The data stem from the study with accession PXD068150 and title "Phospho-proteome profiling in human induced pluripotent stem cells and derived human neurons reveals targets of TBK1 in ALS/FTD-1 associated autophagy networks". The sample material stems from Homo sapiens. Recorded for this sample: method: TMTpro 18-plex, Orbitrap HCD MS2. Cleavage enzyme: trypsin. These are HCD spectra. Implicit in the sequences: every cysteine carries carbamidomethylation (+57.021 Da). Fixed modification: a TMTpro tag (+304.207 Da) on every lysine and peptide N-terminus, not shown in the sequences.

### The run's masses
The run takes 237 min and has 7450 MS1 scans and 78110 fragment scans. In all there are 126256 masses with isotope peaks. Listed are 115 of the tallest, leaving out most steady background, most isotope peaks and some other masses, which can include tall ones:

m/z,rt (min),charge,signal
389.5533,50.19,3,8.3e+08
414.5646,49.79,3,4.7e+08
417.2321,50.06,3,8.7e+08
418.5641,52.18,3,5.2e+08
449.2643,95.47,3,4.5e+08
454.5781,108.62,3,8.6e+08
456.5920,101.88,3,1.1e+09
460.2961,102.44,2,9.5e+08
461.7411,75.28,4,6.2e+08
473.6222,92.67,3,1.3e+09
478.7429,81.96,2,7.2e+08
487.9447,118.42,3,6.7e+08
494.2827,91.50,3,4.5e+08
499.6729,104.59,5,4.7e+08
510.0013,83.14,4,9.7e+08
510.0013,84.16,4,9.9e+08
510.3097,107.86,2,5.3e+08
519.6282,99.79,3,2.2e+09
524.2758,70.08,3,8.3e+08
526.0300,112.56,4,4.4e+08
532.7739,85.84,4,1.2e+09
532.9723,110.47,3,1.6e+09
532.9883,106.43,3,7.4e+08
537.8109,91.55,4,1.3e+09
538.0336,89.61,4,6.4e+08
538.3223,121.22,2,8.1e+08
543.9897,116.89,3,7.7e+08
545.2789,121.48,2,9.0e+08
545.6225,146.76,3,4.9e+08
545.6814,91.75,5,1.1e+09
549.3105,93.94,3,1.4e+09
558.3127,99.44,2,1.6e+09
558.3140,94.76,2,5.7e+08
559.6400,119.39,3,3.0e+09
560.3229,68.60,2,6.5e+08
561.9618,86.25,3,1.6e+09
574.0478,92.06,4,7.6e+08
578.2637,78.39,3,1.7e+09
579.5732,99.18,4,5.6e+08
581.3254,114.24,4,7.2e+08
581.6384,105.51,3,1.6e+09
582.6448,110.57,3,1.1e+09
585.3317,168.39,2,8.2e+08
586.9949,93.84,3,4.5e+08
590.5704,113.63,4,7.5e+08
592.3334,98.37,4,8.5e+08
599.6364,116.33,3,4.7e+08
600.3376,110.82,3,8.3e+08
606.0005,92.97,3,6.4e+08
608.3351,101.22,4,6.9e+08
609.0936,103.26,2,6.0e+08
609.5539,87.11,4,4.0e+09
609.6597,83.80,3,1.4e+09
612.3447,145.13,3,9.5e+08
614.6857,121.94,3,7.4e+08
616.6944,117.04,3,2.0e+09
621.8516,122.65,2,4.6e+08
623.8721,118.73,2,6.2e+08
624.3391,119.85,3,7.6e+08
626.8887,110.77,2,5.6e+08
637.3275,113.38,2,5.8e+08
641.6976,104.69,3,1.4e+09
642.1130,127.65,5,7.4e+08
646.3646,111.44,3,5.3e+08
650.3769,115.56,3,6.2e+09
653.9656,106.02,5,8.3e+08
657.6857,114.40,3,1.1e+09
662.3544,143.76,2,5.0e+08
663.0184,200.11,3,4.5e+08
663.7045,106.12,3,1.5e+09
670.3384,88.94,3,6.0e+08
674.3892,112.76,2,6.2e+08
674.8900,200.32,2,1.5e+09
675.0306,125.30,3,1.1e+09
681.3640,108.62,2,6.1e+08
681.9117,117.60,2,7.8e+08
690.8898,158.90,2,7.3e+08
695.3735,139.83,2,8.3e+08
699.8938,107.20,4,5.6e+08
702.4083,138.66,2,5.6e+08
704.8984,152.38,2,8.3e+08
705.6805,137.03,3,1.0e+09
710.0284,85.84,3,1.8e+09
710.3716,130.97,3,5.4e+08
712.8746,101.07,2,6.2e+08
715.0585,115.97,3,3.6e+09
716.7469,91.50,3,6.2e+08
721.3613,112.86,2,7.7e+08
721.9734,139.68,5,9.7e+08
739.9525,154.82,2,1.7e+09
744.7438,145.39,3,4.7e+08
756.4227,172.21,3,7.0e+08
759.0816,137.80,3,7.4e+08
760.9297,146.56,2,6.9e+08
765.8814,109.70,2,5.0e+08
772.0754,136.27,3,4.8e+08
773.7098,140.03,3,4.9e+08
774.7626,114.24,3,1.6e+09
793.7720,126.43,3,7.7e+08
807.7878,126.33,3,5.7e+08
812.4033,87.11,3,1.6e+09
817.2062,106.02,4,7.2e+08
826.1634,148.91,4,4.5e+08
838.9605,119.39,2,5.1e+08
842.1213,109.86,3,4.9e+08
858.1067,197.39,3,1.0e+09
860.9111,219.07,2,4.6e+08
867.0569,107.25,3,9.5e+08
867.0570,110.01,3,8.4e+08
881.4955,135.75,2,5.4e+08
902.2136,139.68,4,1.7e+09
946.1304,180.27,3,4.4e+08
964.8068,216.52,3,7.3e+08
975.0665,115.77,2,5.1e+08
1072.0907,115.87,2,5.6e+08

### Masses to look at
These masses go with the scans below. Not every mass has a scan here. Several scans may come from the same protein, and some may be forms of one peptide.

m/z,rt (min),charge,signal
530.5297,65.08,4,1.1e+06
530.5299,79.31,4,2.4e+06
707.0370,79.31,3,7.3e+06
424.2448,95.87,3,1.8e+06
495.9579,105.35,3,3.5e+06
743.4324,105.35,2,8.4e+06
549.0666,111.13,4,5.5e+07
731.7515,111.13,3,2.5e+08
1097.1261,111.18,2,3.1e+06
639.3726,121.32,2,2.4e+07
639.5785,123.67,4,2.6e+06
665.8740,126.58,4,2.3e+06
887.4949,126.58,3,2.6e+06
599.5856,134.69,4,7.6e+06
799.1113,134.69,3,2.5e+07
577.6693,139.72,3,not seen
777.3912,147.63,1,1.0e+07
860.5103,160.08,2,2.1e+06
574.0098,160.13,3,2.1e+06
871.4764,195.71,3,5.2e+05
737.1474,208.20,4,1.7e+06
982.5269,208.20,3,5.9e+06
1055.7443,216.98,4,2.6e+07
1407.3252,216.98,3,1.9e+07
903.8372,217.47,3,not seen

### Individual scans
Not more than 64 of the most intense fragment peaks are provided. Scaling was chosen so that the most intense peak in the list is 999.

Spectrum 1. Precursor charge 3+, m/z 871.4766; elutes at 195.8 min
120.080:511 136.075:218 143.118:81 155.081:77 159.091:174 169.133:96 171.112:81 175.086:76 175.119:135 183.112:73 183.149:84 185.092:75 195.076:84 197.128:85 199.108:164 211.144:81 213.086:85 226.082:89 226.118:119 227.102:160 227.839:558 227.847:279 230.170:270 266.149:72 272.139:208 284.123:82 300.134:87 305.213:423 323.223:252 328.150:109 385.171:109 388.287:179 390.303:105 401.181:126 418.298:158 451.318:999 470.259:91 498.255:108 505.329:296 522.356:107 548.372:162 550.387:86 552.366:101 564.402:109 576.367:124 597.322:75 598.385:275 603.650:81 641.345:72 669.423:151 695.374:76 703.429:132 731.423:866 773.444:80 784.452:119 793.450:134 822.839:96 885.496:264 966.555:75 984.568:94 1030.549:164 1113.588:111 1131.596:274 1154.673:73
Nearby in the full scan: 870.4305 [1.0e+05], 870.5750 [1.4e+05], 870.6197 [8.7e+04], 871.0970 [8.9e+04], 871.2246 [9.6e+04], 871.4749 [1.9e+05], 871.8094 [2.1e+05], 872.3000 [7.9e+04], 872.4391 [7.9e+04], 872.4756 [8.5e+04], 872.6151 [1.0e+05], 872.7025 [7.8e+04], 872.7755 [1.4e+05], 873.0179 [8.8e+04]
Identified fragments: {"451.318": "y1", "598.385": "y2", "669.423": "y3", "784.452": "y4", "885.496": "y5", "984.568": "y6", "1154.673": "y8", "418.298": "b1", "505.329": "b2", "731.423": "b4", "1030.549": "b6", "1131.596": "b7", "966.555": "y6-18", "1113.588": "b7-18", "390.303": "a1", "703.429": "a4", "143.118": "internal-GL-28", "171.112": "internal-GL", "185.092": "internal-SP", "199.108": "internal-TP", "227.102": "internal-PE", "272.139": "internal-PW(+15.99)-28", "300.134": "internal-PW(+15.99)", "328.150": "internal-TPE", "385.171": "internal-PETG", "401.181": "internal-PW(+15.99)T", "498.255": "internal-PETGL", "597.322": "internal-PETGLV", "120.080": "immonium F", "159.091": "immonium W", "305.213": "intact tag"}
ID: LSPEPW(+15.99)TPETGLVTDAFK
Match probability: 0.65
Not ruled out: LSPEP(+15.99)WTPETGLVTDAFK (0.05)
Source protein: Fatty acid CoA ligase Acsl3 (ACSL3, O95573) (or a close relative), if the peptide is right

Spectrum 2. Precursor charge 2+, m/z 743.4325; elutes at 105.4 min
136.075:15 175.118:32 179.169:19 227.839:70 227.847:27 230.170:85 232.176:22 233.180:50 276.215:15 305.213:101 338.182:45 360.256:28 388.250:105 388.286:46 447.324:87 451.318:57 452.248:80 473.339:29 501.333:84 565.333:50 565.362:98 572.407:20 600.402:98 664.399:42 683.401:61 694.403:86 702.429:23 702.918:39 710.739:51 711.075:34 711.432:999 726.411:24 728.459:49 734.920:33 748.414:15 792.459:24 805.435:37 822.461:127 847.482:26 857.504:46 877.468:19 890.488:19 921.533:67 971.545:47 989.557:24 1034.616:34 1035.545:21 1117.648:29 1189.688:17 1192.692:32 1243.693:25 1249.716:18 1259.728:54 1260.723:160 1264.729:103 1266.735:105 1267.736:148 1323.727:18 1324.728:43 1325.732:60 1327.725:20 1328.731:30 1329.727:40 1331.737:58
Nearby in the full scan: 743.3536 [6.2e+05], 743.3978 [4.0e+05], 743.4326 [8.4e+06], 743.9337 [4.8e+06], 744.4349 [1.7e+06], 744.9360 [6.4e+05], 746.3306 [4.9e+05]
Identified fragments: {"451.318": "y1", "565.362": "y2", "694.403": "y3", "822.461": "y4", "921.533": "y5", "1034.616": "y6", "452.248": "b1", "565.333": "b2", "664.399": "b3", "792.459": "b4", "1035.545": "b6", "805.435": "y4-17", "501.333": "b2-64", "600.402": "b3-64", "728.459": "b4-64", "857.504": "b5-64", "971.545": "b6-64", "711.432": "parent-64(2+)", "734.920": "parent-17(2+)", "305.213": "intact tag"}
ID: M(+15.99)IVQENK
Match probability: 0.99
Source protein: Armadillo repeat-containing protein 6 (ARMC6, Q6NXE6)

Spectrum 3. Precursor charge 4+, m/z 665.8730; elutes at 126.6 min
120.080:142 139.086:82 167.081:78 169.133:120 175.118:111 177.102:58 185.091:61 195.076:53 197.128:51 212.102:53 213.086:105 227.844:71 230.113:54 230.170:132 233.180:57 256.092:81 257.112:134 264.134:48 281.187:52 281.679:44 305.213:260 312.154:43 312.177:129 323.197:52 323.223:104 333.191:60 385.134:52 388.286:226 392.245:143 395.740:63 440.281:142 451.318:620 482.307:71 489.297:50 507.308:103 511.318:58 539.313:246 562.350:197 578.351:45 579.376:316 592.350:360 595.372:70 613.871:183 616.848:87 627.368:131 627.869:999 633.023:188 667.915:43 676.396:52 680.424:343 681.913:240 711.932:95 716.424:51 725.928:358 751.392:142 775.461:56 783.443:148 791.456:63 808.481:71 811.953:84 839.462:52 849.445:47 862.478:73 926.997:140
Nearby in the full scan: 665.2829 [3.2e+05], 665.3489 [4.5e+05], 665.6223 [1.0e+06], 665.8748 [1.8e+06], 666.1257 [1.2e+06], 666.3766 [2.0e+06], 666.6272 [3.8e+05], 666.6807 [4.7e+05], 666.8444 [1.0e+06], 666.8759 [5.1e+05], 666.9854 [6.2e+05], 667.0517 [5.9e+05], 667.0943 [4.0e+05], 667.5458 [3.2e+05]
Identified fragments: {"451.318": "y1", "579.376": "y2", "680.424": "y3", "808.481": "y4", "392.245": "b1", "539.313": "b2", "751.392": "b4", "592.350": "b5(2+)", "627.869": "b6(2+)", "676.396": "b7(2+)", "725.928": "b8(2+)", "783.443": "b9(2+)", "811.953": "b10(2+)", "862.478": "b11(2+)", "926.997": "b12(2+)", "562.350": "y2-17", "281.679": "y2-17(2+)", "791.456": "y4-17", "395.740": "y4-18(2+)", "511.318": "a2", "169.133": "internal-PV-28", "185.091": "internal-PD-28", "197.128": "internal-PV", "212.102": "internal-QT-18", "213.086": "internal-PD", "230.113": "internal-QT", "312.154": "internal-PVN(+0.98)", "716.424": "internal-PDKA", "120.080": "immonium F", "305.213": "intact tag"}
ID: SFPDKAPVN(+0.98)GTEQTQK
Match probability: 0.98
Source protein: Tight junction protein 1 (TJP1, Q07157)

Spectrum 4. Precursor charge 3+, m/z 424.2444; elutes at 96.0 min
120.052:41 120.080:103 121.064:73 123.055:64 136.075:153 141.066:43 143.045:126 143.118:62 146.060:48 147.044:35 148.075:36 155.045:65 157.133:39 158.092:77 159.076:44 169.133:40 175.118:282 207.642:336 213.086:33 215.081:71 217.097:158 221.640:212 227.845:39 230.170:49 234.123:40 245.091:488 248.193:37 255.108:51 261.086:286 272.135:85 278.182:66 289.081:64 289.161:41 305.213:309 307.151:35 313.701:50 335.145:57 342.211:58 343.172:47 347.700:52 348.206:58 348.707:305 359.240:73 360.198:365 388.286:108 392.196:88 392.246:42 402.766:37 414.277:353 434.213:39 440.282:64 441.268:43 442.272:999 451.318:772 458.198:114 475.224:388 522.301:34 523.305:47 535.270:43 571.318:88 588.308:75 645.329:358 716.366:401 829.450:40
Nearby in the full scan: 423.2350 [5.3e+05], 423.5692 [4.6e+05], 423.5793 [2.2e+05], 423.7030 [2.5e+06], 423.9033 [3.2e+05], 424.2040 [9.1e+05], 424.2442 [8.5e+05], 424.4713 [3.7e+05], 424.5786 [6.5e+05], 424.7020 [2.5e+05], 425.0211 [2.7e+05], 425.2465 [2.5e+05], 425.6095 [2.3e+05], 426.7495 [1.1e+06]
Identified fragments: {"175.118": "y1", "289.161": "y2", "360.198": "y3", "475.224": "y4", "588.308": "y5", "645.329": "y6", "716.366": "y7", "829.450": "y8", "442.272": "b1", "221.640": "b1(2+)", "278.182": "b2(2+)", "313.701": "b3(2+)", "342.211": "b4(2+)", "158.092": "y1-17", "272.135": "y2-17", "343.172": "y3-17", "458.198": "y4-17", "414.277": "a1", "305.213": "intact tag"}
ID: HIAGLN(+0.98)ANR
Match probability: 0.99
Source protein: S1 RNA-binding domain-containing protein 1 (SRBD1, Q8N5C6)

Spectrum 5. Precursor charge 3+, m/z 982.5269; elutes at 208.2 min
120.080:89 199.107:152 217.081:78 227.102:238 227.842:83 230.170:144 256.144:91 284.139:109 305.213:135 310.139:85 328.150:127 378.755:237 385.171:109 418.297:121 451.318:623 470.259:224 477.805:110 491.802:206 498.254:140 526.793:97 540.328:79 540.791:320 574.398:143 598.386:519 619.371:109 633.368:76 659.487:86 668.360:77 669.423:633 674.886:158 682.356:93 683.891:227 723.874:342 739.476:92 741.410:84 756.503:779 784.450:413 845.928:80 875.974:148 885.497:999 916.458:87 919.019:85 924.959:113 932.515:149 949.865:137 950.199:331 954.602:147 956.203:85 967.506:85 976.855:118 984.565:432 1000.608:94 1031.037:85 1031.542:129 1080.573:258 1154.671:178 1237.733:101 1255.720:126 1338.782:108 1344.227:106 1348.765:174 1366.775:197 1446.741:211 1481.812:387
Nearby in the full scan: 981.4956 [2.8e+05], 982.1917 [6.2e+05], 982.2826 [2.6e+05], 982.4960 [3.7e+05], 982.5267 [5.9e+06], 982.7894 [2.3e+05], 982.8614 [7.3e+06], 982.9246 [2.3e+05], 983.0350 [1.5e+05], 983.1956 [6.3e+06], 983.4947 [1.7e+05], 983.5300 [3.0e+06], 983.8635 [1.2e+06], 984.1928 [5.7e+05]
Identified fragments: {"451.318": "y1", "598.386": "y2", "669.423": "y3", "784.450": "y4", "885.497": "y5", "984.565": "y6", "1154.671": "y8", "1255.720": "y9", "1481.812": "y11", "741.410": "y11(2+)", "418.297": "b1", "574.398": "b2", "1080.573": "b6", "540.791": "b6(2+)", "682.356": "b8(2+)", "845.928": "b11(2+)", "924.959": "b13(2+)", "1031.037": "b15(2+)", "756.503": "b4-98", "378.755": "b4-98(2+)", "491.802": "b6-98(2+)", "540.328": "b7-98(2+)", "633.368": "b8-98(2+)", "1366.775": "b9-98", "1446.741": "b9-18", "683.891": "b9-98(2+)", "723.874": "b9-18(2+)", "875.974": "b13-98(2+)", "932.515": "b14-98(2+)", "659.487": "a3", "949.865": "parent-98(3+)", "976.855": "parent-17(3+)", "199.107": "internal-TP", "217.081": "internal-TD", "227.102": "internal-PE", "256.144": "internal-PW-28", "284.139": "internal-PW", "310.139": "internal-TPE-18", "328.150": "internal-TPE", "385.171": "internal-PETG", "498.254": "internal-PETGL", "120.080": "immonium F", "305.213": "intact tag", "950.199": "parent-98(3+)+i", "1031.542": "b15(2+)+i"}
ID: IRLS(+79.97)PEPWTPETGLVTDAFK
Match probability: 0.99
Source protein: Fatty acid CoA ligase Acsl3 (ACSL3, O95573)

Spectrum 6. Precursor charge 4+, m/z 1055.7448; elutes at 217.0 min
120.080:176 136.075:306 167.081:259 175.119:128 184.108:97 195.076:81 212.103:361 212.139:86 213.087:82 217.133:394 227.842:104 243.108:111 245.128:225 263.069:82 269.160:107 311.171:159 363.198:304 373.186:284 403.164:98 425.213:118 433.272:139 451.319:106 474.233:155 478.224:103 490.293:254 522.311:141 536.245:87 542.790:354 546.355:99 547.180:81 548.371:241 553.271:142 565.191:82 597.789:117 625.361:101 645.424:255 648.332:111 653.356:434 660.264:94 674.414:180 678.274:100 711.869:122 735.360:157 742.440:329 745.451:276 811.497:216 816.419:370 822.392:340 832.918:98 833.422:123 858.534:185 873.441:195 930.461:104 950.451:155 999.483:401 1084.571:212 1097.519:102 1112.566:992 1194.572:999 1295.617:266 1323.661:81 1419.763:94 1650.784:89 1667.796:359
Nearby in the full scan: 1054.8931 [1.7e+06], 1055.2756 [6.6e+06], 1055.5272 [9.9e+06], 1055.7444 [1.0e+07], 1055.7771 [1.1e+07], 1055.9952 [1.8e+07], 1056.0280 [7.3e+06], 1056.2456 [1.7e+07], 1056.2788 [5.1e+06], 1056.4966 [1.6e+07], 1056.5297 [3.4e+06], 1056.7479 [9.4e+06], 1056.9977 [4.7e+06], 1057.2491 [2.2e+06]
Identified fragments: {"175.119": "y1", "363.198": "y3", "478.224": "y4", "648.332": "y6", "735.360": "y7", "822.392": "y8", "950.451": "y9", "1097.519": "y10", "1194.572": "y11", "597.789": "y11(2+)", "1295.617": "y12", "1667.796": "y15", "490.293": "b2", "653.356": "b3", "816.419": "b4", "873.441": "b5", "930.461": "b6", "1650.784": "y15-17", "999.483": "b7-98", "1112.566": "b8-98", "1323.661": "b10-98", "625.361": "a3", "184.108": "internal-PN-28", "212.103": "internal-PN", "217.133": "internal-PF-28", "243.108": "internal-NQ", "245.128": "internal-PF", "263.069": "internal-M(+15.99)D", "311.171": "internal-PNV", "373.186": "internal-PFQ", "425.213": "internal-PNVN", "474.233": "internal-PFQT", "553.271": "internal-PNVNQ", "120.080": "immonium F", "136.075": "immonium Y"}
ID: GQYYGGS(+79.97)LPNVNQIGSGTM(+15.99)DLPFQTPFQSSGLDTSR
Match probability: 0.98
Source protein: CREB-regulated transcription coactivator 1 (CRTC1, Q6UUV9)

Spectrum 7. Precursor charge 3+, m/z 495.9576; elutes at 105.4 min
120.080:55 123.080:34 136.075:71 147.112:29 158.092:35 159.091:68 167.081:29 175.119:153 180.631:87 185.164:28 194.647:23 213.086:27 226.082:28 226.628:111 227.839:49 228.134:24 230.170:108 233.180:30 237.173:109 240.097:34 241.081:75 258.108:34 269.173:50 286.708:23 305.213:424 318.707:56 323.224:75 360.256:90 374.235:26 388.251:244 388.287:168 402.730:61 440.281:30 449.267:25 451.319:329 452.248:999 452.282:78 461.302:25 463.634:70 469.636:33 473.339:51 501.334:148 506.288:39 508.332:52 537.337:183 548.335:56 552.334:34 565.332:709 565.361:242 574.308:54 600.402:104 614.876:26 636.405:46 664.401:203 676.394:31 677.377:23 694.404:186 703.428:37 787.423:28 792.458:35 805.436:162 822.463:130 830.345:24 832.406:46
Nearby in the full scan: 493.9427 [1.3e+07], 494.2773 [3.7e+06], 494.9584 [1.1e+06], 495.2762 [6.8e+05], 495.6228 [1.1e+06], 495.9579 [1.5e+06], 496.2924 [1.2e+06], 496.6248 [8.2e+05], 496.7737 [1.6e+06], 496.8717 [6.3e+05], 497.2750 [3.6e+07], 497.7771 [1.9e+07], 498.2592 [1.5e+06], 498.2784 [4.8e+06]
The same neutral mass as scan 2, at another charge and at about the same time. The peaks in common include scan 2's b1, b2, b3, b4, y1, y2, y3 and y4.
Identified fragments: {"451.319": "y1", "565.361": "y2", "694.404": "y3", "822.463": "y4", "452.248": "b1", "565.332": "b2", "664.401": "b3", "792.458": "b4", "548.335": "y2-17", "676.394": "y3-18", "677.377": "y3-17", "805.436": "y4-17", "402.730": "y4-18(2+)", "501.334": "b2-64", "600.402": "b3-64", "537.337": "a2", "636.405": "a3", "228.134": "internal-VQ", "240.097": "internal-QE-18", "258.108": "internal-QE", "305.213": "intact tag"}
ID: M(+15.99)IVQENK
Match probability: 0.99
Source protein: Armadillo repeat-containing protein 6 (ARMC6, Q6NXE6)

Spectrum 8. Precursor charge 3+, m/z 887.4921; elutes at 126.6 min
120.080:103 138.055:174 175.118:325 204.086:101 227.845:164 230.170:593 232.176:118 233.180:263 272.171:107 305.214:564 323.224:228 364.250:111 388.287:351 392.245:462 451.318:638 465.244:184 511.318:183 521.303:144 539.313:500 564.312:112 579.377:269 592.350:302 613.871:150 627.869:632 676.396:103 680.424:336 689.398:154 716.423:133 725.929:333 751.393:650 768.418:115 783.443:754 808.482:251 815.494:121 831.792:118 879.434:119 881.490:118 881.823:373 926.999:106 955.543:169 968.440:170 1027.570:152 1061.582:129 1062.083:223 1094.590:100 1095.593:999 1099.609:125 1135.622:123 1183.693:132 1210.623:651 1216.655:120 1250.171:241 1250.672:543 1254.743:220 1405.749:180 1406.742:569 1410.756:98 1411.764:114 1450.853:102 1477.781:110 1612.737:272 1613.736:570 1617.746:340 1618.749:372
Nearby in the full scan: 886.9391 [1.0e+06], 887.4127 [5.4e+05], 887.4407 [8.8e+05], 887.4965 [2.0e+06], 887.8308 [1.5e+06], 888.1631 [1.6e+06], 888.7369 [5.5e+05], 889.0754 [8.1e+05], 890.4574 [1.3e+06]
Same neutral mass as scan 3, in a different charge state and at about the same time. The peaks in common include scan 3's b7(2+), b8(2+), b9(2+), b12(2+), y1, y2, y3 and y4.
Identified fragments: {"451.318": "y1", "579.377": "y2", "680.424": "y3", "808.482": "y4", "1095.593": "y7", "1210.623": "y8", "1406.742": "y10", "1477.781": "y11", "955.543": "y12(2+)", "1061.582": "y14(2+)", "392.245": "b1", "539.313": "b2", "751.393": "b4", "1183.693": "b5", "592.350": "b5(2+)", "627.869": "b6(2+)", "676.396": "b7(2+)", "1450.853": "b8", "725.929": "b8(2+)", "783.443": "b9(2+)", "926.999": "b12(2+)", "521.303": "b2-18", "364.250": "a1", "511.318": "a2", "881.490": "parent-18(3+)", "881.823": "parent-17(3+)", "716.423": "internal-PDKA", "120.080": "immonium F", "305.214": "intact tag", "1062.083": "y14(2+)+i"}
ID: SFPDKAPVN(+0.98)GTEQTQK
Match probability: 0.99
Source protein: Tight junction protein 1 (TJP1, Q07157)

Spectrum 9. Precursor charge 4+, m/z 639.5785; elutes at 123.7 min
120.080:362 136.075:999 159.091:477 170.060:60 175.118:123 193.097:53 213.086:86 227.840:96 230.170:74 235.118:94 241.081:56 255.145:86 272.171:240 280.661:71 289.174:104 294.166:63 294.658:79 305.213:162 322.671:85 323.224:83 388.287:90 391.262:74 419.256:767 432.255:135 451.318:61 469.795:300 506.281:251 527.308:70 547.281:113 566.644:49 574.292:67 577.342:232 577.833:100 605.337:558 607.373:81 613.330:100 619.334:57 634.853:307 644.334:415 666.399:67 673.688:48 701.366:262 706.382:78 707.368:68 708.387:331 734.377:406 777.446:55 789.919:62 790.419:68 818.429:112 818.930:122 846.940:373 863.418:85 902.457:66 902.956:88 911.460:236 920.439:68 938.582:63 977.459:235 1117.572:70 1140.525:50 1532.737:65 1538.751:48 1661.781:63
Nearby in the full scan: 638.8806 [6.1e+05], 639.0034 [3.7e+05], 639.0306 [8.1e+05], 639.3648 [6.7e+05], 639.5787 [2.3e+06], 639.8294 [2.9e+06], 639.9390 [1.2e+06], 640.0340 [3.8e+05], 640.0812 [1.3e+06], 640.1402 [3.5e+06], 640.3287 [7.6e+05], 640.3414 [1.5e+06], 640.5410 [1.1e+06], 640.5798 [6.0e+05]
Identified fragments: {"175.118": "y1", "272.171": "y2", "506.281": "y4", "938.582": "y5", "469.795": "y5(2+)", "527.308": "y6(2+)", "577.833": "y7(2+)", "634.853": "y8(2+)", "708.387": "y9(2+)", "789.919": "y10(2+)", "818.429": "y11(2+)", "846.940": "y12(2+)", "911.460": "y13(2+)", "419.256": "b1", "605.337": "b2", "734.377": "b3", "863.418": "b4", "920.439": "b5", "977.459": "b6", "1140.525": "b7", "255.145": "y2-17", "902.457": "y13-18(2+)", "902.956": "y13-17(2+)", "391.262": "a1", "577.342": "a2", "706.382": "a3", "235.118": "internal-PH", "120.080": "immonium F", "136.075": "immonium Y", "159.091": "immonium W", "305.213": "intact tag", "790.419": "y10(2+)+i", "818.930": "y11(2+)+i"}
ID: NWEEGGYFNTDKPHPR
Match probability: 0.99
Source protein: Fatty acid CoA ligase Acsl3 (ACSL3, O95573)

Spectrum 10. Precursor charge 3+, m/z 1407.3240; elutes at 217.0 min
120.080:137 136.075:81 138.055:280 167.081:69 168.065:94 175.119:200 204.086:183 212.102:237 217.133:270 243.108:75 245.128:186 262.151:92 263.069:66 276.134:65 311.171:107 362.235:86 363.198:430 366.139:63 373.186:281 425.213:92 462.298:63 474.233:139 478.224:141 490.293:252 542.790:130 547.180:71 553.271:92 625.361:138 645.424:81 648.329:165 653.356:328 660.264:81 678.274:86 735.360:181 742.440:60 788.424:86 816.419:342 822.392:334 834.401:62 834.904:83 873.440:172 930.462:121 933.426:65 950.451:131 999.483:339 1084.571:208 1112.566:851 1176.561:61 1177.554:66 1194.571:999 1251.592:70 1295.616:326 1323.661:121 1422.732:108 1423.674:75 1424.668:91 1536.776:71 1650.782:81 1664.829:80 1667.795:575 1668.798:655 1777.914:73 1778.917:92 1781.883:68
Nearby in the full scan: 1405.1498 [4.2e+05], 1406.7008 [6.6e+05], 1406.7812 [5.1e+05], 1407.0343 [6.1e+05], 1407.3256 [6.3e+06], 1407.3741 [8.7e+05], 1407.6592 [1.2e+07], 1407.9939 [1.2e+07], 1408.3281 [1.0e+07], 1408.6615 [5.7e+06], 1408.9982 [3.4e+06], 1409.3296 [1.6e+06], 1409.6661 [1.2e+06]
Same neutral mass as scan 6, at another charge and at about the same time. Shared peaks include scan 6's y4, y6, y7, y8, y9, y11, y12 and y15.
Identified fragments: {"175.119": "y1", "262.151": "y2", "363.198": "y3", "478.224": "y4", "648.329": "y6", "735.360": "y7", "822.392": "y8", "950.451": "y9", "1194.571": "y11", "1295.616": "y12", "1423.674": "y13", "1667.795": "y15", "834.401": "y15(2+)", "362.235": "b1", "490.293": "b2", "653.356": "b3", "816.419": "b4", "873.440": "b5", "930.462": "b6", "933.426": "y9-17", "1176.561": "y11-18", "1177.554": "y11-17", "1650.782": "y15-17", "999.483": "b7-98", "1112.566": "b8-98", "1323.661": "b10-98", "1422.732": "b11-98", "1536.776": "b12-98", "1664.829": "b13-98", "1777.914": "b14-98", "462.298": "a2", "625.361": "a3", "788.424": "a4", "212.102": "internal-PN", "217.133": "internal-PF-28", "243.108": "internal-NQ", "245.128": "internal-PF", "263.069": "internal-M(+15.99)D", "276.134": "internal-FQ", "311.171": "internal-PNV", "373.186": "internal-PFQ", "425.213": "internal-PNVN", "474.233": "internal-PFQT", "553.271": "internal-PNVNQ", "120.080": "immonium F", "136.075": "immonium Y", "834.904": "y15(2+)+i", "1424.668": "y13+i", "1668.798": "y15+i", "1778.917": "b14-98+i"}
ID: GQYYGGS(+79.97)LPNVNQIGSGTM(+15.99)DLPFQTPFQSSGLDTSR
Match probability: 0.99
Source protein: CREB-regulated transcription coactivator 1 (CRTC1, Q6UUV9)

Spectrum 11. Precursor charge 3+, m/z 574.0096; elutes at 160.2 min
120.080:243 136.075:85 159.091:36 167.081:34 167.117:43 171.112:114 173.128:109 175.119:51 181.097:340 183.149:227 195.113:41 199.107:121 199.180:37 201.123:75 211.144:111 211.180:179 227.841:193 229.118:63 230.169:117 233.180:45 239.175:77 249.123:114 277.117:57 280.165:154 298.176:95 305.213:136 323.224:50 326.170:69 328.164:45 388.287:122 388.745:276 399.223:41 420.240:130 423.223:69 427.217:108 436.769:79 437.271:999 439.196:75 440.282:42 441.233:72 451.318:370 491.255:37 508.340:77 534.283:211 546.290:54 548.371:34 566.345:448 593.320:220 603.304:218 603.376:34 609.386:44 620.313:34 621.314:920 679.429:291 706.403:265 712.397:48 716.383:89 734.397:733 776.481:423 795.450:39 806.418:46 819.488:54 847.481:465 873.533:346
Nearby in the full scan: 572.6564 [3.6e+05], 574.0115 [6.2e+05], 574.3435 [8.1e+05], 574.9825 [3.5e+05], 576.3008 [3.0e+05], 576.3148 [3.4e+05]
Identified fragments: {"451.318": "y1", "566.345": "y2", "679.429": "y3", "776.481": "y4", "388.745": "y4(2+)", "873.533": "y5", "437.271": "y5(2+)", "420.240": "b1", "534.283": "b2", "621.314": "b3", "734.397": "b4", "847.481": "b5", "603.304": "b3-18", "716.383": "b4-18", "593.320": "a3", "706.403": "a4", "819.488": "a5", "167.117": "internal-PP-28", "173.128": "internal-SI-28", "183.149": "internal-LP-28", "195.113": "internal-PP", "201.123": "internal-SI", "211.144": "internal-LP", "229.118": "internal-LD", "326.170": "internal-PLD", "423.223": "internal-PPLD", "305.213": "intact tag"}
ID: DNSILPPLDK
Match probability: 0.99
Source protein: Tight junction protein 1 (TJP1, Q07157)

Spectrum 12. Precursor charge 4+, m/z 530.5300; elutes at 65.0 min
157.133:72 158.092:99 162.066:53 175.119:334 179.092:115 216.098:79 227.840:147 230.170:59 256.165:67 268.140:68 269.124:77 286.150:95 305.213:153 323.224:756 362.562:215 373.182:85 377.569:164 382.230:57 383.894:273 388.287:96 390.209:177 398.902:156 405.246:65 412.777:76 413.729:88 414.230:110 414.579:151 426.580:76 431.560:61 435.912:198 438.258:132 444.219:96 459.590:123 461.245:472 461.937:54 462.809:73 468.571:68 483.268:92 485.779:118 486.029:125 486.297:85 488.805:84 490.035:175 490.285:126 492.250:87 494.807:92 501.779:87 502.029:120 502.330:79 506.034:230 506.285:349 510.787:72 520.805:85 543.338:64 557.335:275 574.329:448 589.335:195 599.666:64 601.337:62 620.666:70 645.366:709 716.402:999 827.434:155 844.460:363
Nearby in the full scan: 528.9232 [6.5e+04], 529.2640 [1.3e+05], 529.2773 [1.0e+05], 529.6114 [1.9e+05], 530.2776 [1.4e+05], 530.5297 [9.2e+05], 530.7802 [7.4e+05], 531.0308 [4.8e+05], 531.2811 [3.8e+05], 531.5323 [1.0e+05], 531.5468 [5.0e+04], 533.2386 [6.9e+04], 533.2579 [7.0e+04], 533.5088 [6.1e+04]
Identified fragments: {"175.119": "y1", "390.209": "y3", "461.245": "y4", "574.329": "y5", "645.366": "y6", "716.402": "y7", "844.460": "y8", "412.777": "b2(2+)", "486.297": "b3(2+)", "468.571": "b6(3+)", "492.250": "b7(3+)", "158.092": "y1-17", "286.150": "y2-17", "373.182": "y3-17", "444.219": "y4-17", "827.434": "y8-17", "413.729": "y8-18(2+)", "520.805": "b4-98(2+)", "589.335": "b5-98(2+)", "506.034": "parent-98(4+)", "216.098": "internal-SQ", "256.165": "internal-AAI", "305.213": "intact tag", "506.285": "parent-98(4+)+i"}
ID: KSM(+15.99)S(+79.97)HQAAIASQR
Match probability: 0.95
Source protein: Vacuolar protein sorting-associated protein 26B (VPS26B, Q4G0F5)

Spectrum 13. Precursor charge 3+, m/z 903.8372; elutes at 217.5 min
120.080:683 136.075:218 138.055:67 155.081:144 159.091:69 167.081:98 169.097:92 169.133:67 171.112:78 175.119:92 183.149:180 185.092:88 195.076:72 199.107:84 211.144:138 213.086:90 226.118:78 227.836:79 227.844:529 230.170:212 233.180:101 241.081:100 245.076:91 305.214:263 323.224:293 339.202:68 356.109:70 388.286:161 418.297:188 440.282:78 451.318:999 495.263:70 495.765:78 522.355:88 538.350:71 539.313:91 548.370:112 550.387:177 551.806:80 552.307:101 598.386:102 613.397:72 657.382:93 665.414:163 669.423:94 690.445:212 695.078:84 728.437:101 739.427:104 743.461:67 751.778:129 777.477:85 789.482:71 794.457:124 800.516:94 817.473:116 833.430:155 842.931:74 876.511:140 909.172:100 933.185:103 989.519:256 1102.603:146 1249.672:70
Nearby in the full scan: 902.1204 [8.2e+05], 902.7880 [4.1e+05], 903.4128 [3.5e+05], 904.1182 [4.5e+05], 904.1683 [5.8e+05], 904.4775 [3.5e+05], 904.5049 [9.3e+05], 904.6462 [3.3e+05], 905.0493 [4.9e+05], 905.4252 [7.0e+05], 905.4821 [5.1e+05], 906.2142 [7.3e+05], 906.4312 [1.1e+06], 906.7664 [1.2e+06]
Identified fragments: {"451.318": "y1", "522.355": "y2", "690.445": "y4", "777.477": "y5", "418.297": "b1", "833.430": "b6", "989.519": "b8", "1102.603": "b9", "1249.672": "b10", "120.080": "immonium F", "305.214": "intact tag"}
ID: LAGGN(+0.98)DVGIFVAGVLEDSPAAK
Match probability: 0.85
Source protein: Tight junction protein 1 (TJP1, Q07157)

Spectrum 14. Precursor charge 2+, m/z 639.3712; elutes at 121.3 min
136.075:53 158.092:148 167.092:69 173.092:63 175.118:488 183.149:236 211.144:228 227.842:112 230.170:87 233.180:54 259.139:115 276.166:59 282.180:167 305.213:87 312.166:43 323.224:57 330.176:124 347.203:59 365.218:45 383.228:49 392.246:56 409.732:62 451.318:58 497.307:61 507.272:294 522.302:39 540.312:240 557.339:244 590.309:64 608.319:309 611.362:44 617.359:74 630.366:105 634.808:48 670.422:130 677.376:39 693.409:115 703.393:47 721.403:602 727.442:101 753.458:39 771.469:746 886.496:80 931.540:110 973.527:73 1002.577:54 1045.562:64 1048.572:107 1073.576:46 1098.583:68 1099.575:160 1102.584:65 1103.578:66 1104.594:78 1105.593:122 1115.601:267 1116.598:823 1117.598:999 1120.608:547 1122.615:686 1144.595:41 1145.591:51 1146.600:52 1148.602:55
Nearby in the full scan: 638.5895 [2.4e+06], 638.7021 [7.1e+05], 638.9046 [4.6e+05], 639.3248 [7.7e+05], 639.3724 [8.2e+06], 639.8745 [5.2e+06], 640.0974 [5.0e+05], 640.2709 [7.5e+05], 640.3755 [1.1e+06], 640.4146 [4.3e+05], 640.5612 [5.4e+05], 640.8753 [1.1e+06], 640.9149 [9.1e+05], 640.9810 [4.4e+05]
Identified fragments: {"175.118": "y1", "276.166": "y2", "347.203": "y3", "557.339": "y5", "670.422": "y6", "771.469": "y7", "886.496": "y8", "392.246": "b1", "507.272": "b2", "608.319": "b3", "721.403": "b4", "931.540": "b6", "1002.577": "b7", "158.092": "y1-17", "259.139": "y2-17", "330.176": "y3-17", "540.312": "y5-17", "753.458": "y7-18", "590.309": "b3-18", "703.393": "b4-18", "693.409": "a4", "630.366": "parent-18(2+)", "282.180": "internal-PLA", "383.228": "internal-PLAT", "305.213": "intact tag"}
ID: SDTLPLATR
Match probability: 0.99
Source protein: Periodic tryptophan protein 2 homolog (PWP2, Q15269)

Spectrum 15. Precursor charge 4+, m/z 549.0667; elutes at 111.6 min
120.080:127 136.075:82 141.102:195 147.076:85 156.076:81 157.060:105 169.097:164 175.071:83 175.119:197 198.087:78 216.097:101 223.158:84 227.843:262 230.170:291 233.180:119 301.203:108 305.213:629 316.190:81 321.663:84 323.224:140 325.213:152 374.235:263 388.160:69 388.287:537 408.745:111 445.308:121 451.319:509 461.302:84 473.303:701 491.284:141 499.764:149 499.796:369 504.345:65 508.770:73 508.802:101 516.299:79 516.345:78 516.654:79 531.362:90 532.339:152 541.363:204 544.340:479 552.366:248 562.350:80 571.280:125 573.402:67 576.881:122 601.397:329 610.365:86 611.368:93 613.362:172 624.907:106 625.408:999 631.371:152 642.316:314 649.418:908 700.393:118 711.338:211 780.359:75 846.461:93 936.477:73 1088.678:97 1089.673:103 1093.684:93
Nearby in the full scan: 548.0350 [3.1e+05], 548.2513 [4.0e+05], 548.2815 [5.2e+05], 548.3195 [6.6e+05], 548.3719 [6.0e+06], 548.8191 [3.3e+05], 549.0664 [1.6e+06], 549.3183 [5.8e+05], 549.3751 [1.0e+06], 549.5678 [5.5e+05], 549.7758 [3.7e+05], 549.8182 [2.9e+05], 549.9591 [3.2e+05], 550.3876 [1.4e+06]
Identified fragments: {"451.319": "y1", "552.366": "y2", "649.418": "y3", "325.213": "y3(2+)", "541.363": "y4(2+)", "576.881": "y5(2+)", "625.408": "y6(2+)", "571.280": "b2", "642.316": "b3", "473.303": "b2-98", "544.340": "b3-98", "631.371": "b4-98", "711.338": "b4-18", "846.461": "b6-98", "141.102": "internal-PA-28", "147.076": "internal-SS-28", "157.060": "internal-SS-18", "169.097": "internal-PA", "175.071": "internal-SS", "198.087": "internal-SQ-18", "216.097": "internal-SQ", "504.345": "internal-AK", "601.397": "internal-PAK", "305.213": "intact tag"}
ID: S(+79.97)VASSQPAKPTK
Match probability: 0.99
Source protein: Tight junction protein 1 (TJP1, Q07157)

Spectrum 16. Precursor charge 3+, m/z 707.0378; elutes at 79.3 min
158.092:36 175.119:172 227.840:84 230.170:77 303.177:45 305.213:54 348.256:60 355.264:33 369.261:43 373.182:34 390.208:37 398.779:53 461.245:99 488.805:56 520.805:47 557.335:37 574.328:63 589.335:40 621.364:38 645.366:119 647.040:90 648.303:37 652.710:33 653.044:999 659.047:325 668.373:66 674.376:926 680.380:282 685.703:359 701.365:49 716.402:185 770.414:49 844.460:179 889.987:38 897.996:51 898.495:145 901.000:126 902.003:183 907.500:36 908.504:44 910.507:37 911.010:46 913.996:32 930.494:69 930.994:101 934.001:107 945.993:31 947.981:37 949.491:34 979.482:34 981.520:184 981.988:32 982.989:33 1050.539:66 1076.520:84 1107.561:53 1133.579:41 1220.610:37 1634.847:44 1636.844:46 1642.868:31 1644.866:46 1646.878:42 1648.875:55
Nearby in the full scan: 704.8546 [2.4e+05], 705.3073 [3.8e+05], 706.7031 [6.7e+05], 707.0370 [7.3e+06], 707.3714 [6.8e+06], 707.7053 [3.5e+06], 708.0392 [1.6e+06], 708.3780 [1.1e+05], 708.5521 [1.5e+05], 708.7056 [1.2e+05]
The same neutral mass as scan 12, at another charge, but 14 min later. The peaks in common include scan 12's y1, y3, y4, y5, y6, y7 and y8.
Identified fragments: {"175.119": "y1", "303.177": "y2", "390.208": "y3", "461.245": "y4", "574.328": "y5", "645.366": "y6", "716.402": "y7", "844.460": "y8", "981.520": "y9", "369.261": "b1(2+)", "158.092": "y1-17", "373.182": "y3-17", "1050.539": "y10-98", "520.805": "b4-98(2+)", "589.335": "b5-98(2+)", "674.376": "parent-98(3+)", "685.703": "parent-64(3+)", "701.365": "parent-17(3+)", "305.213": "intact tag"}
ID: KSM(+15.99)S(+79.97)HQAAIASQR
Match probability: 0.85
Not ruled out: KS(+79.97)M(+15.99)SHQAAIASQR (0.10)
Source protein: Vacuolar protein sorting-associated protein 26B (VPS26B, Q4G0F5)

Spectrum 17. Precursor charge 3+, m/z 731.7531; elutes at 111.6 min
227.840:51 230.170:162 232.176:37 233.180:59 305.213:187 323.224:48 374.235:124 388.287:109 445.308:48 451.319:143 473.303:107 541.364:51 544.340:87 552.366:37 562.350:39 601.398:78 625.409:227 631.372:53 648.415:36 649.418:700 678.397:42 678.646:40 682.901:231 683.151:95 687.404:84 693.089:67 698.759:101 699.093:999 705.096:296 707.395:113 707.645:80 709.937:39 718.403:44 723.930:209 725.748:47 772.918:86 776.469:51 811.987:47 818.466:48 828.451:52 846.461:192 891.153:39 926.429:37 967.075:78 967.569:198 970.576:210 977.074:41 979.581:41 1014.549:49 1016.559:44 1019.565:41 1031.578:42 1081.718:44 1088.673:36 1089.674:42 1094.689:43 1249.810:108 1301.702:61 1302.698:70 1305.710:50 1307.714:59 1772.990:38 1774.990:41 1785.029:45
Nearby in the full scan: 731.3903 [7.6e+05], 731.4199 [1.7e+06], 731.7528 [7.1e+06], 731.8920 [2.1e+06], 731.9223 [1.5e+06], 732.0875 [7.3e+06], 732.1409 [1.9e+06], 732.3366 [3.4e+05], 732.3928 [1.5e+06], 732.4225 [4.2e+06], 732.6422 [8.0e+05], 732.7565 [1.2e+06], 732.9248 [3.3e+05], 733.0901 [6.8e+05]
Same neutral mass as scan 15, in a different charge state and at about the same time. Shared peaks include scan 15's y1, y2, y3, y4(2+) and y6(2+).
Identified fragments: {"451.319": "y1", "552.366": "y2", "649.418": "y3", "1081.718": "y4", "541.364": "y4(2+)", "1249.810": "y6", "625.409": "y6(2+)", "776.469": "y9(2+)", "811.987": "y10(2+)", "772.918": "b9(2+)", "473.303": "b2-98", "544.340": "b3-98", "631.372": "b4-98", "718.403": "b5-98", "846.461": "b6-98", "926.429": "b6-18", "1014.549": "b8-98", "723.930": "b9-98(2+)", "699.093": "parent-98(3+)", "725.748": "parent-18(3+)", "601.398": "internal-PAK", "305.213": "intact tag"}
ID: S(+79.97)VASSQPAKPTK
Match probability: 0.99
Source protein: Tight junction protein 1 (TJP1, Q07157)

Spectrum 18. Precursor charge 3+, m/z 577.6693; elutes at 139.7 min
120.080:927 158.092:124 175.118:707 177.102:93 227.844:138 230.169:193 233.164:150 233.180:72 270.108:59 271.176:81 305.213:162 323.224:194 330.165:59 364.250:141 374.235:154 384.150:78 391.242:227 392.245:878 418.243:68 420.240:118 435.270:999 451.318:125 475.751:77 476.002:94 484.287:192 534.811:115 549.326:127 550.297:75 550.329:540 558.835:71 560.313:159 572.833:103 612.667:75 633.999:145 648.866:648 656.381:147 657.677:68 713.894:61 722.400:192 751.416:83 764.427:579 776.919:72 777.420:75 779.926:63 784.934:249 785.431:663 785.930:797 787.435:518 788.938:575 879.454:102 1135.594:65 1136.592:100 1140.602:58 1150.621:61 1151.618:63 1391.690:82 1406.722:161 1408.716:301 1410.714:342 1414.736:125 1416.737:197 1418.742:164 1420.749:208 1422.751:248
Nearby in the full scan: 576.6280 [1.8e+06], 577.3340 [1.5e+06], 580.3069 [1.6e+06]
Identified fragments: {"175.118": "y1", "435.270": "y3", "550.297": "y4", "764.427": "y6", "879.454": "y7", "656.381": "y8(2+)", "420.240": "b1", "484.287": "b3(2+)", "534.811": "b4(2+)", "648.866": "b6(2+)", "722.400": "b7(2+)", "158.092": "y1-17", "271.176": "y2-17", "418.243": "y3-17", "392.245": "a1", "330.165": "internal-DTL", "120.080": "immonium F", "305.213": "intact tag"}
ID: DKDTLDFIR
Match probability: 0.99
Source protein: S1 RNA-binding domain-containing protein 1 (SRBD1, Q8N5C6)

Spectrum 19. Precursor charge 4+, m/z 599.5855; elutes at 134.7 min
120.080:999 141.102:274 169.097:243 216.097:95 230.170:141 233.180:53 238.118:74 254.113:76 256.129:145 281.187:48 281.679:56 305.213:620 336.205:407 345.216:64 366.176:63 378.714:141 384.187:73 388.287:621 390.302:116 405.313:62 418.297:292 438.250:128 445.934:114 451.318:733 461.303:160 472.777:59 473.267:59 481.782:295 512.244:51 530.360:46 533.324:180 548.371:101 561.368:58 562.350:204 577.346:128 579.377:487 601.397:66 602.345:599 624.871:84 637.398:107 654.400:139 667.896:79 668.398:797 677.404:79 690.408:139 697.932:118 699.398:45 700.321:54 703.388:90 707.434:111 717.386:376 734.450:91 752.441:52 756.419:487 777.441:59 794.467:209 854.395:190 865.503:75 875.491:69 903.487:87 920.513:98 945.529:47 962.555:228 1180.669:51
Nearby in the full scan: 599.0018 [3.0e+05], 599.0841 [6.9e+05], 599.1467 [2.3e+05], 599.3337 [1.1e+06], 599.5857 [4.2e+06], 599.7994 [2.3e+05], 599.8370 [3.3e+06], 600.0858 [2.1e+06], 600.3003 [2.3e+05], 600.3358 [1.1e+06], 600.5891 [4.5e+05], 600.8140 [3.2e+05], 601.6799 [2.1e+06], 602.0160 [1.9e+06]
Identified fragments: {"451.318": "y1", "579.377": "y2", "707.434": "y3", "794.467": "y4", "865.503": "y5", "962.555": "y6", "481.782": "y6(2+)", "697.932": "y7(2+)", "418.297": "b1", "533.324": "b2", "700.321": "b3", "854.395": "b5", "717.386": "b7(2+)", "561.368": "y2-18", "562.350": "y2-17", "281.679": "y2-17(2+)", "690.408": "y3-17", "777.441": "y4-17", "945.529": "y6-17", "472.777": "y6-18(2+)", "473.267": "y6-17(2+)", "602.345": "b3-98", "699.398": "b4-98", "756.419": "b5-98", "903.487": "b6-98", "668.398": "b7-98(2+)", "752.441": "b9-98(2+)", "390.302": "a1", "141.102": "internal-PA-28", "169.097": "internal-PA", "216.097": "internal-SQ", "238.118": "internal-PAS-18", "256.129": "internal-PAS", "384.187": "internal-PASQ", "512.244": "internal-PASQQ", "530.360": "internal-KP", "601.397": "internal-KPA", "637.398": "internal-GFK", "734.450": "internal-PGFK", "120.080": "immonium F", "305.213": "intact tag"}
ID: IDS(+79.97)PGFKPASQQK
Match probability: 0.99
Source protein: Tight junction protein 1 (TJP1, Q07157)

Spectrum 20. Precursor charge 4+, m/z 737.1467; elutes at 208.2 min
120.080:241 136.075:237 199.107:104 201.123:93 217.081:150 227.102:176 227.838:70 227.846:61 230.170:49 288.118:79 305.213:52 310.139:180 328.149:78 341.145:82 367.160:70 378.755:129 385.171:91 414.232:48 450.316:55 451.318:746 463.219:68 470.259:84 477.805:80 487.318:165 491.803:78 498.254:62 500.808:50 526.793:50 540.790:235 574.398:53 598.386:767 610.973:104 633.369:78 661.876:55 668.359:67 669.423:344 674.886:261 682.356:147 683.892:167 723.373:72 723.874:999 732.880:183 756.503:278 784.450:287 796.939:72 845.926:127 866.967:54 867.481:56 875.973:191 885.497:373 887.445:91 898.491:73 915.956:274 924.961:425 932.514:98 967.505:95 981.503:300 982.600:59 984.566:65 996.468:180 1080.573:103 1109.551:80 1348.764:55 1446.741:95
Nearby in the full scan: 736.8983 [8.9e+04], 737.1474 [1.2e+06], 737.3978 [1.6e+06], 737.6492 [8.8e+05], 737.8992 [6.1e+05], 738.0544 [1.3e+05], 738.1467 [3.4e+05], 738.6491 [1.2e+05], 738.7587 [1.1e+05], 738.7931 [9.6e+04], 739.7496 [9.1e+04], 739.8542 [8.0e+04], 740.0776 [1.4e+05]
Same neutral mass as scan 5, at another charge and at about the same time. Shared peaks include that scan's b11(2+), b13(2+), y1, y2, y3, y4, y5 and y6.
Identified fragments: {"451.318": "y1", "598.386": "y2", "669.423": "y3", "784.450": "y4", "885.497": "y5", "984.566": "y6", "574.398": "b2", "1080.573": "b6", "540.790": "b6(2+)", "682.356": "b8(2+)", "732.880": "b9(2+)", "845.926": "b11(2+)", "924.961": "b13(2+)", "981.503": "b14(2+)", "867.481": "y5-18", "756.503": "b4-98", "378.755": "b4-98(2+)", "982.600": "b6-98", "491.803": "b6-98(2+)", "633.369": "b8-98(2+)", "1446.741": "b9-18", "683.892": "b9-98(2+)", "723.874": "b9-18(2+)", "796.939": "b11-98(2+)", "887.445": "b12-18(2+)", "875.973": "b13-98(2+)", "915.956": "b13-18(2+)", "932.514": "b14-98(2+)", "199.107": "internal-TP", "201.123": "internal-VT", "217.081": "internal-TD", "227.102": "internal-PE", "288.118": "internal-ETG", "310.139": "internal-TPE-18", "328.149": "internal-TPE", "385.171": "internal-PETG", "498.254": "internal-PETGL", "120.080": "immonium F", "305.213": "intact tag"}
ID: IRLS(+79.97)PEPWTPETGLVTDAFK
Match probability: 0.99
Source protein: Fatty acid CoA ligase Acsl3 (ACSL3, O95573)

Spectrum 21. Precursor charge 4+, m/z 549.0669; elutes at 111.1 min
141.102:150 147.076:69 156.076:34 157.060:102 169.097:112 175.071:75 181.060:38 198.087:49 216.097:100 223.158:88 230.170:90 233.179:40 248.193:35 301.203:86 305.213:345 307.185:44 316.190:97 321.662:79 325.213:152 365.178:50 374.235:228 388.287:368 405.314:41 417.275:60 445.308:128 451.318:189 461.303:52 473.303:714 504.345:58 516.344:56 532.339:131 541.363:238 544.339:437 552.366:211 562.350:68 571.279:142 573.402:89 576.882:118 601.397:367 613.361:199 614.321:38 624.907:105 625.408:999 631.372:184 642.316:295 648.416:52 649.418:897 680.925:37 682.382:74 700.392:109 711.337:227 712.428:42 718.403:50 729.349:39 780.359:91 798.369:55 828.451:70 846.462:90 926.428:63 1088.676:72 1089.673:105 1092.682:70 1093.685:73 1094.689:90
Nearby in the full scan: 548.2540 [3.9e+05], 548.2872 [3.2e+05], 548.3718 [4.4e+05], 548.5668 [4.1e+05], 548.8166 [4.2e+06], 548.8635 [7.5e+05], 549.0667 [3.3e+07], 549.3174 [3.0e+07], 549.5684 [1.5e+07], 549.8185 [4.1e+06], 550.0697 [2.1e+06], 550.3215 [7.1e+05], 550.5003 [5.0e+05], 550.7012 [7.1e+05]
The same precursor as scan 15. Shared peaks include that scan's b3, y1, y2, y3, y3(2+), y4(2+), y5(2+) and y6(2+).
Identified fragments: {"451.318": "y1", "552.366": "y2", "649.418": "y3", "325.213": "y3(2+)", "541.363": "y4(2+)", "576.882": "y5(2+)", "625.408": "y6(2+)", "417.275": "y6(3+)", "571.279": "b2", "642.316": "b3", "729.349": "b4", "680.925": "y7-17(2+)", "473.303": "b2-98", "544.339": "b3-98", "631.372": "b4-98", "711.337": "b4-18", "718.403": "b5-98", "798.369": "b5-18", "846.462": "b6-98", "926.428": "b6-18", "614.321": "a3", "141.102": "internal-PA-28", "147.076": "internal-SS-28", "157.060": "internal-SS-18", "169.097": "internal-PA", "175.071": "internal-SS", "198.087": "internal-SQ-18", "216.097": "internal-SQ", "504.345": "internal-AK", "601.397": "internal-PAK", "305.213": "intact tag"}
ID: S(+79.97)VASSQPAKPTK
Match probability: 0.99
Source protein: Tight junction protein 1 (TJP1, Q07157)

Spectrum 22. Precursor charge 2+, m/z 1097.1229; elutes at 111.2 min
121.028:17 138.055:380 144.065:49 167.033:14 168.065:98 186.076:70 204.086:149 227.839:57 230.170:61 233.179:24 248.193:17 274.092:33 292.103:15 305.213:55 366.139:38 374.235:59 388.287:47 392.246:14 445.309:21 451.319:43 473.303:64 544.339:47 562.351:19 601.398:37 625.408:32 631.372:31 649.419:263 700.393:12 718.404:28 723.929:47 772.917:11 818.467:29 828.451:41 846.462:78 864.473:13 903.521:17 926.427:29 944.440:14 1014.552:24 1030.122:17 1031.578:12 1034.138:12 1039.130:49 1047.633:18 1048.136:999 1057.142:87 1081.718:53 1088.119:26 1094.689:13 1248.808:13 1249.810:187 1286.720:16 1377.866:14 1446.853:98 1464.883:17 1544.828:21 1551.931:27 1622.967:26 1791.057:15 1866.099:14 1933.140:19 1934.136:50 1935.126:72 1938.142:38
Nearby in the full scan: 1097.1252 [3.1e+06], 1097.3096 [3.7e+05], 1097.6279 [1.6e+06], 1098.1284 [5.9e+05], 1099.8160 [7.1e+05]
Same neutral mass as scan 17, at another charge and at about the same time. The peaks in common include scan 17's b9(2+), y1, y3, y4, y6 and y6(2+).
Identified fragments: {"451.319": "y1", "649.419": "y3", "1081.718": "y4", "1249.810": "y6", "625.408": "y6(2+)", "1377.866": "y7", "1551.931": "y9", "1622.967": "y10", "944.440": "b6", "1544.828": "b9", "772.917": "b9(2+)", "473.303": "b2-98", "544.339": "b3-98", "631.372": "b4-98", "718.404": "b5-98", "846.462": "b6-98", "926.427": "b6-18", "1014.552": "b8-98", "1446.853": "b9-98", "723.929": "b9-98(2+)", "1048.136": "parent-98(2+)", "1088.119": "parent-18(2+)", "601.398": "internal-PAK", "305.213": "intact tag"}
ID: S(+79.97)VASSQPAKPTK
Match probability: 0.98
Source protein: Tight junction protein 1 (TJP1, Q07157)

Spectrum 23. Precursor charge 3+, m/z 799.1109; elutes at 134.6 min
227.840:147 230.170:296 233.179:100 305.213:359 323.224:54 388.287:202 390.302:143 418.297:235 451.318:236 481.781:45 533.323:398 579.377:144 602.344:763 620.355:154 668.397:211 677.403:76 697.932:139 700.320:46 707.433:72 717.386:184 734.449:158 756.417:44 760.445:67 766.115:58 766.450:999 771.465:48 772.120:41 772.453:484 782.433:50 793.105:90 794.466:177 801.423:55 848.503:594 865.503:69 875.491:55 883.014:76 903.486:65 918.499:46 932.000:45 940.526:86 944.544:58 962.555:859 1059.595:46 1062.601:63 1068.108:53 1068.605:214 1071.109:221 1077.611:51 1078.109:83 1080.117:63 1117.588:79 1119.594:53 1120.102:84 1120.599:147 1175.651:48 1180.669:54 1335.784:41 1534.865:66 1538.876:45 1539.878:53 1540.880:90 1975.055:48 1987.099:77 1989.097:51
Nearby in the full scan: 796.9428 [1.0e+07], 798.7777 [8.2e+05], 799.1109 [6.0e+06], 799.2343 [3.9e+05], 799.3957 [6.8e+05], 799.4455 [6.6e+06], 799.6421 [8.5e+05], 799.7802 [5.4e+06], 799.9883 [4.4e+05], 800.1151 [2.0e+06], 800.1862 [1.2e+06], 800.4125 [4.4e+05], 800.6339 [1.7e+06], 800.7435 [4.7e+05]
The same neutral mass as scan 19, at another charge and at about the same time. Recurring here: that scan's y1, y2, y3, y4, y5, y6, y6(2+) and y7(2+).
Identified fragments: {"451.318": "y1", "579.377": "y2", "707.433": "y3", "794.466": "y4", "865.503": "y5", "962.555": "y6", "481.781": "y6(2+)", "697.932": "y7(2+)", "771.465": "y8(2+)", "848.503": "y10(2+)", "932.000": "y11(2+)", "418.297": "b1", "533.323": "b2", "700.320": "b3", "717.386": "b7(2+)", "801.423": "b9(2+)", "944.544": "y6-18", "883.014": "y11-98(2+)", "940.526": "y12-98(2+)", "602.344": "b3-98", "756.417": "b5-98", "903.486": "b6-98", "1335.784": "b7-98", "668.397": "b7-98(2+)", "390.302": "a1", "766.450": "parent-98(3+)", "793.105": "parent-18(3+)", "734.449": "internal-PGFK", "305.213": "intact tag"}
ID: IDS(+79.97)PGFKPASQQK
Match probability: 0.99
Source protein: Tight junction protein 1 (TJP1, Q07157)

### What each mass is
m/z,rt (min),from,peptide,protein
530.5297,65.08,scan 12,KSM(+15.99)S(+79.97)HQAAIASQR,VPS26B
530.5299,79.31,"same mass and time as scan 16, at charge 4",KSM(+15.99)S(+79.97)HQAAIASQR (site uncertain),VPS26B
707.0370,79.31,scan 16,KSM(+15.99)S(+79.97)HQAAIASQR (site uncertain),VPS26B
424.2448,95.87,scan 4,HIAGLN(+0.98)ANR,SRBD1
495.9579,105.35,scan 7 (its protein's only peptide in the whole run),M(+15.99)IVQENK,ARMC6 (rests on one peptide)
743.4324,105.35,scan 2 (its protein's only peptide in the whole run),M(+15.99)IVQENK,ARMC6 (rests on one peptide)
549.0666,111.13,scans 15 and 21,S(+79.97)VASSQPAKPTK,TJP1
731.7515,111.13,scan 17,S(+79.97)VASSQPAKPTK,TJP1
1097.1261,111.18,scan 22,S(+79.97)VASSQPAKPTK,TJP1
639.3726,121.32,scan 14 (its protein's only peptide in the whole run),SDTLPLATR,PWP2 (rests on one peptide)
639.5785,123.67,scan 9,NWEEGGYFNTDKPHPR,ACSL3
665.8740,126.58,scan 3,SFPDKAPVN(+0.98)GTEQTQK,TJP1
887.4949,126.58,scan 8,SFPDKAPVN(+0.98)GTEQTQK,TJP1
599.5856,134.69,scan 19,IDS(+79.97)PGFKPASQQK,TJP1
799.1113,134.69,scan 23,IDS(+79.97)PGFKPASQQK,TJP1
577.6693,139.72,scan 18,DKDTLDFIR,SRBD1
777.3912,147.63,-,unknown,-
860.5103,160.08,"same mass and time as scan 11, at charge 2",DNSILPPLDK,TJP1
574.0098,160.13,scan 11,DNSILPPLDK,TJP1
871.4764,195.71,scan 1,LSPEPW(+15.99)TPETGLVTDAFK (uncertain),"ACSL3 (or a close relative), if the peptide is right"
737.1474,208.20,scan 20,IRLS(+79.97)PEPWTPETGLVTDAFK,ACSL3
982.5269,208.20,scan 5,IRLS(+79.97)PEPWTPETGLVTDAFK,ACSL3
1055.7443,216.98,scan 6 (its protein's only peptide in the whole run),GQYYGGS(+79.97)LPNVNQIGSGTM(+15.99)DLPFQTPFQSSGLDTSR,CRTC1 (rests on one peptide)
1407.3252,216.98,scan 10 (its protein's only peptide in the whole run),GQYYGGS(+79.97)LPNVNQIGSGTM(+15.99)DLPFQTPFQSSGLDTSR,CRTC1 (rests on one peptide)
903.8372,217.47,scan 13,LAGGN(+0.98)DVGIFVAGVLEDSPAAK,TJP1

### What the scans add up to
- Scans 3, 8, 11, 13, 15, 17, 19, 21, 22 and 23: 5 peptides of Tight junction protein 1 (TJP1, Q07157). These scans cover residues 175-186, 437-458, 910-922, 1503-1518 and 1678-1687 of its 1748 residues.
- Scans 4 and 18: 2 peptides of S1 RNA-binding domain-containing protein 1 (SRBD1, Q8N5C6). These scans cover residues 380-388 and 720-728 of its 995 residues.
- Scans 5, 9 and 20: 2 peptides of Fatty acid CoA ligase Acsl3 (ACSL3, O95573). These scans cover residues 510-525 and 680-699 of its 720 residues. Scan 1 may belong here too.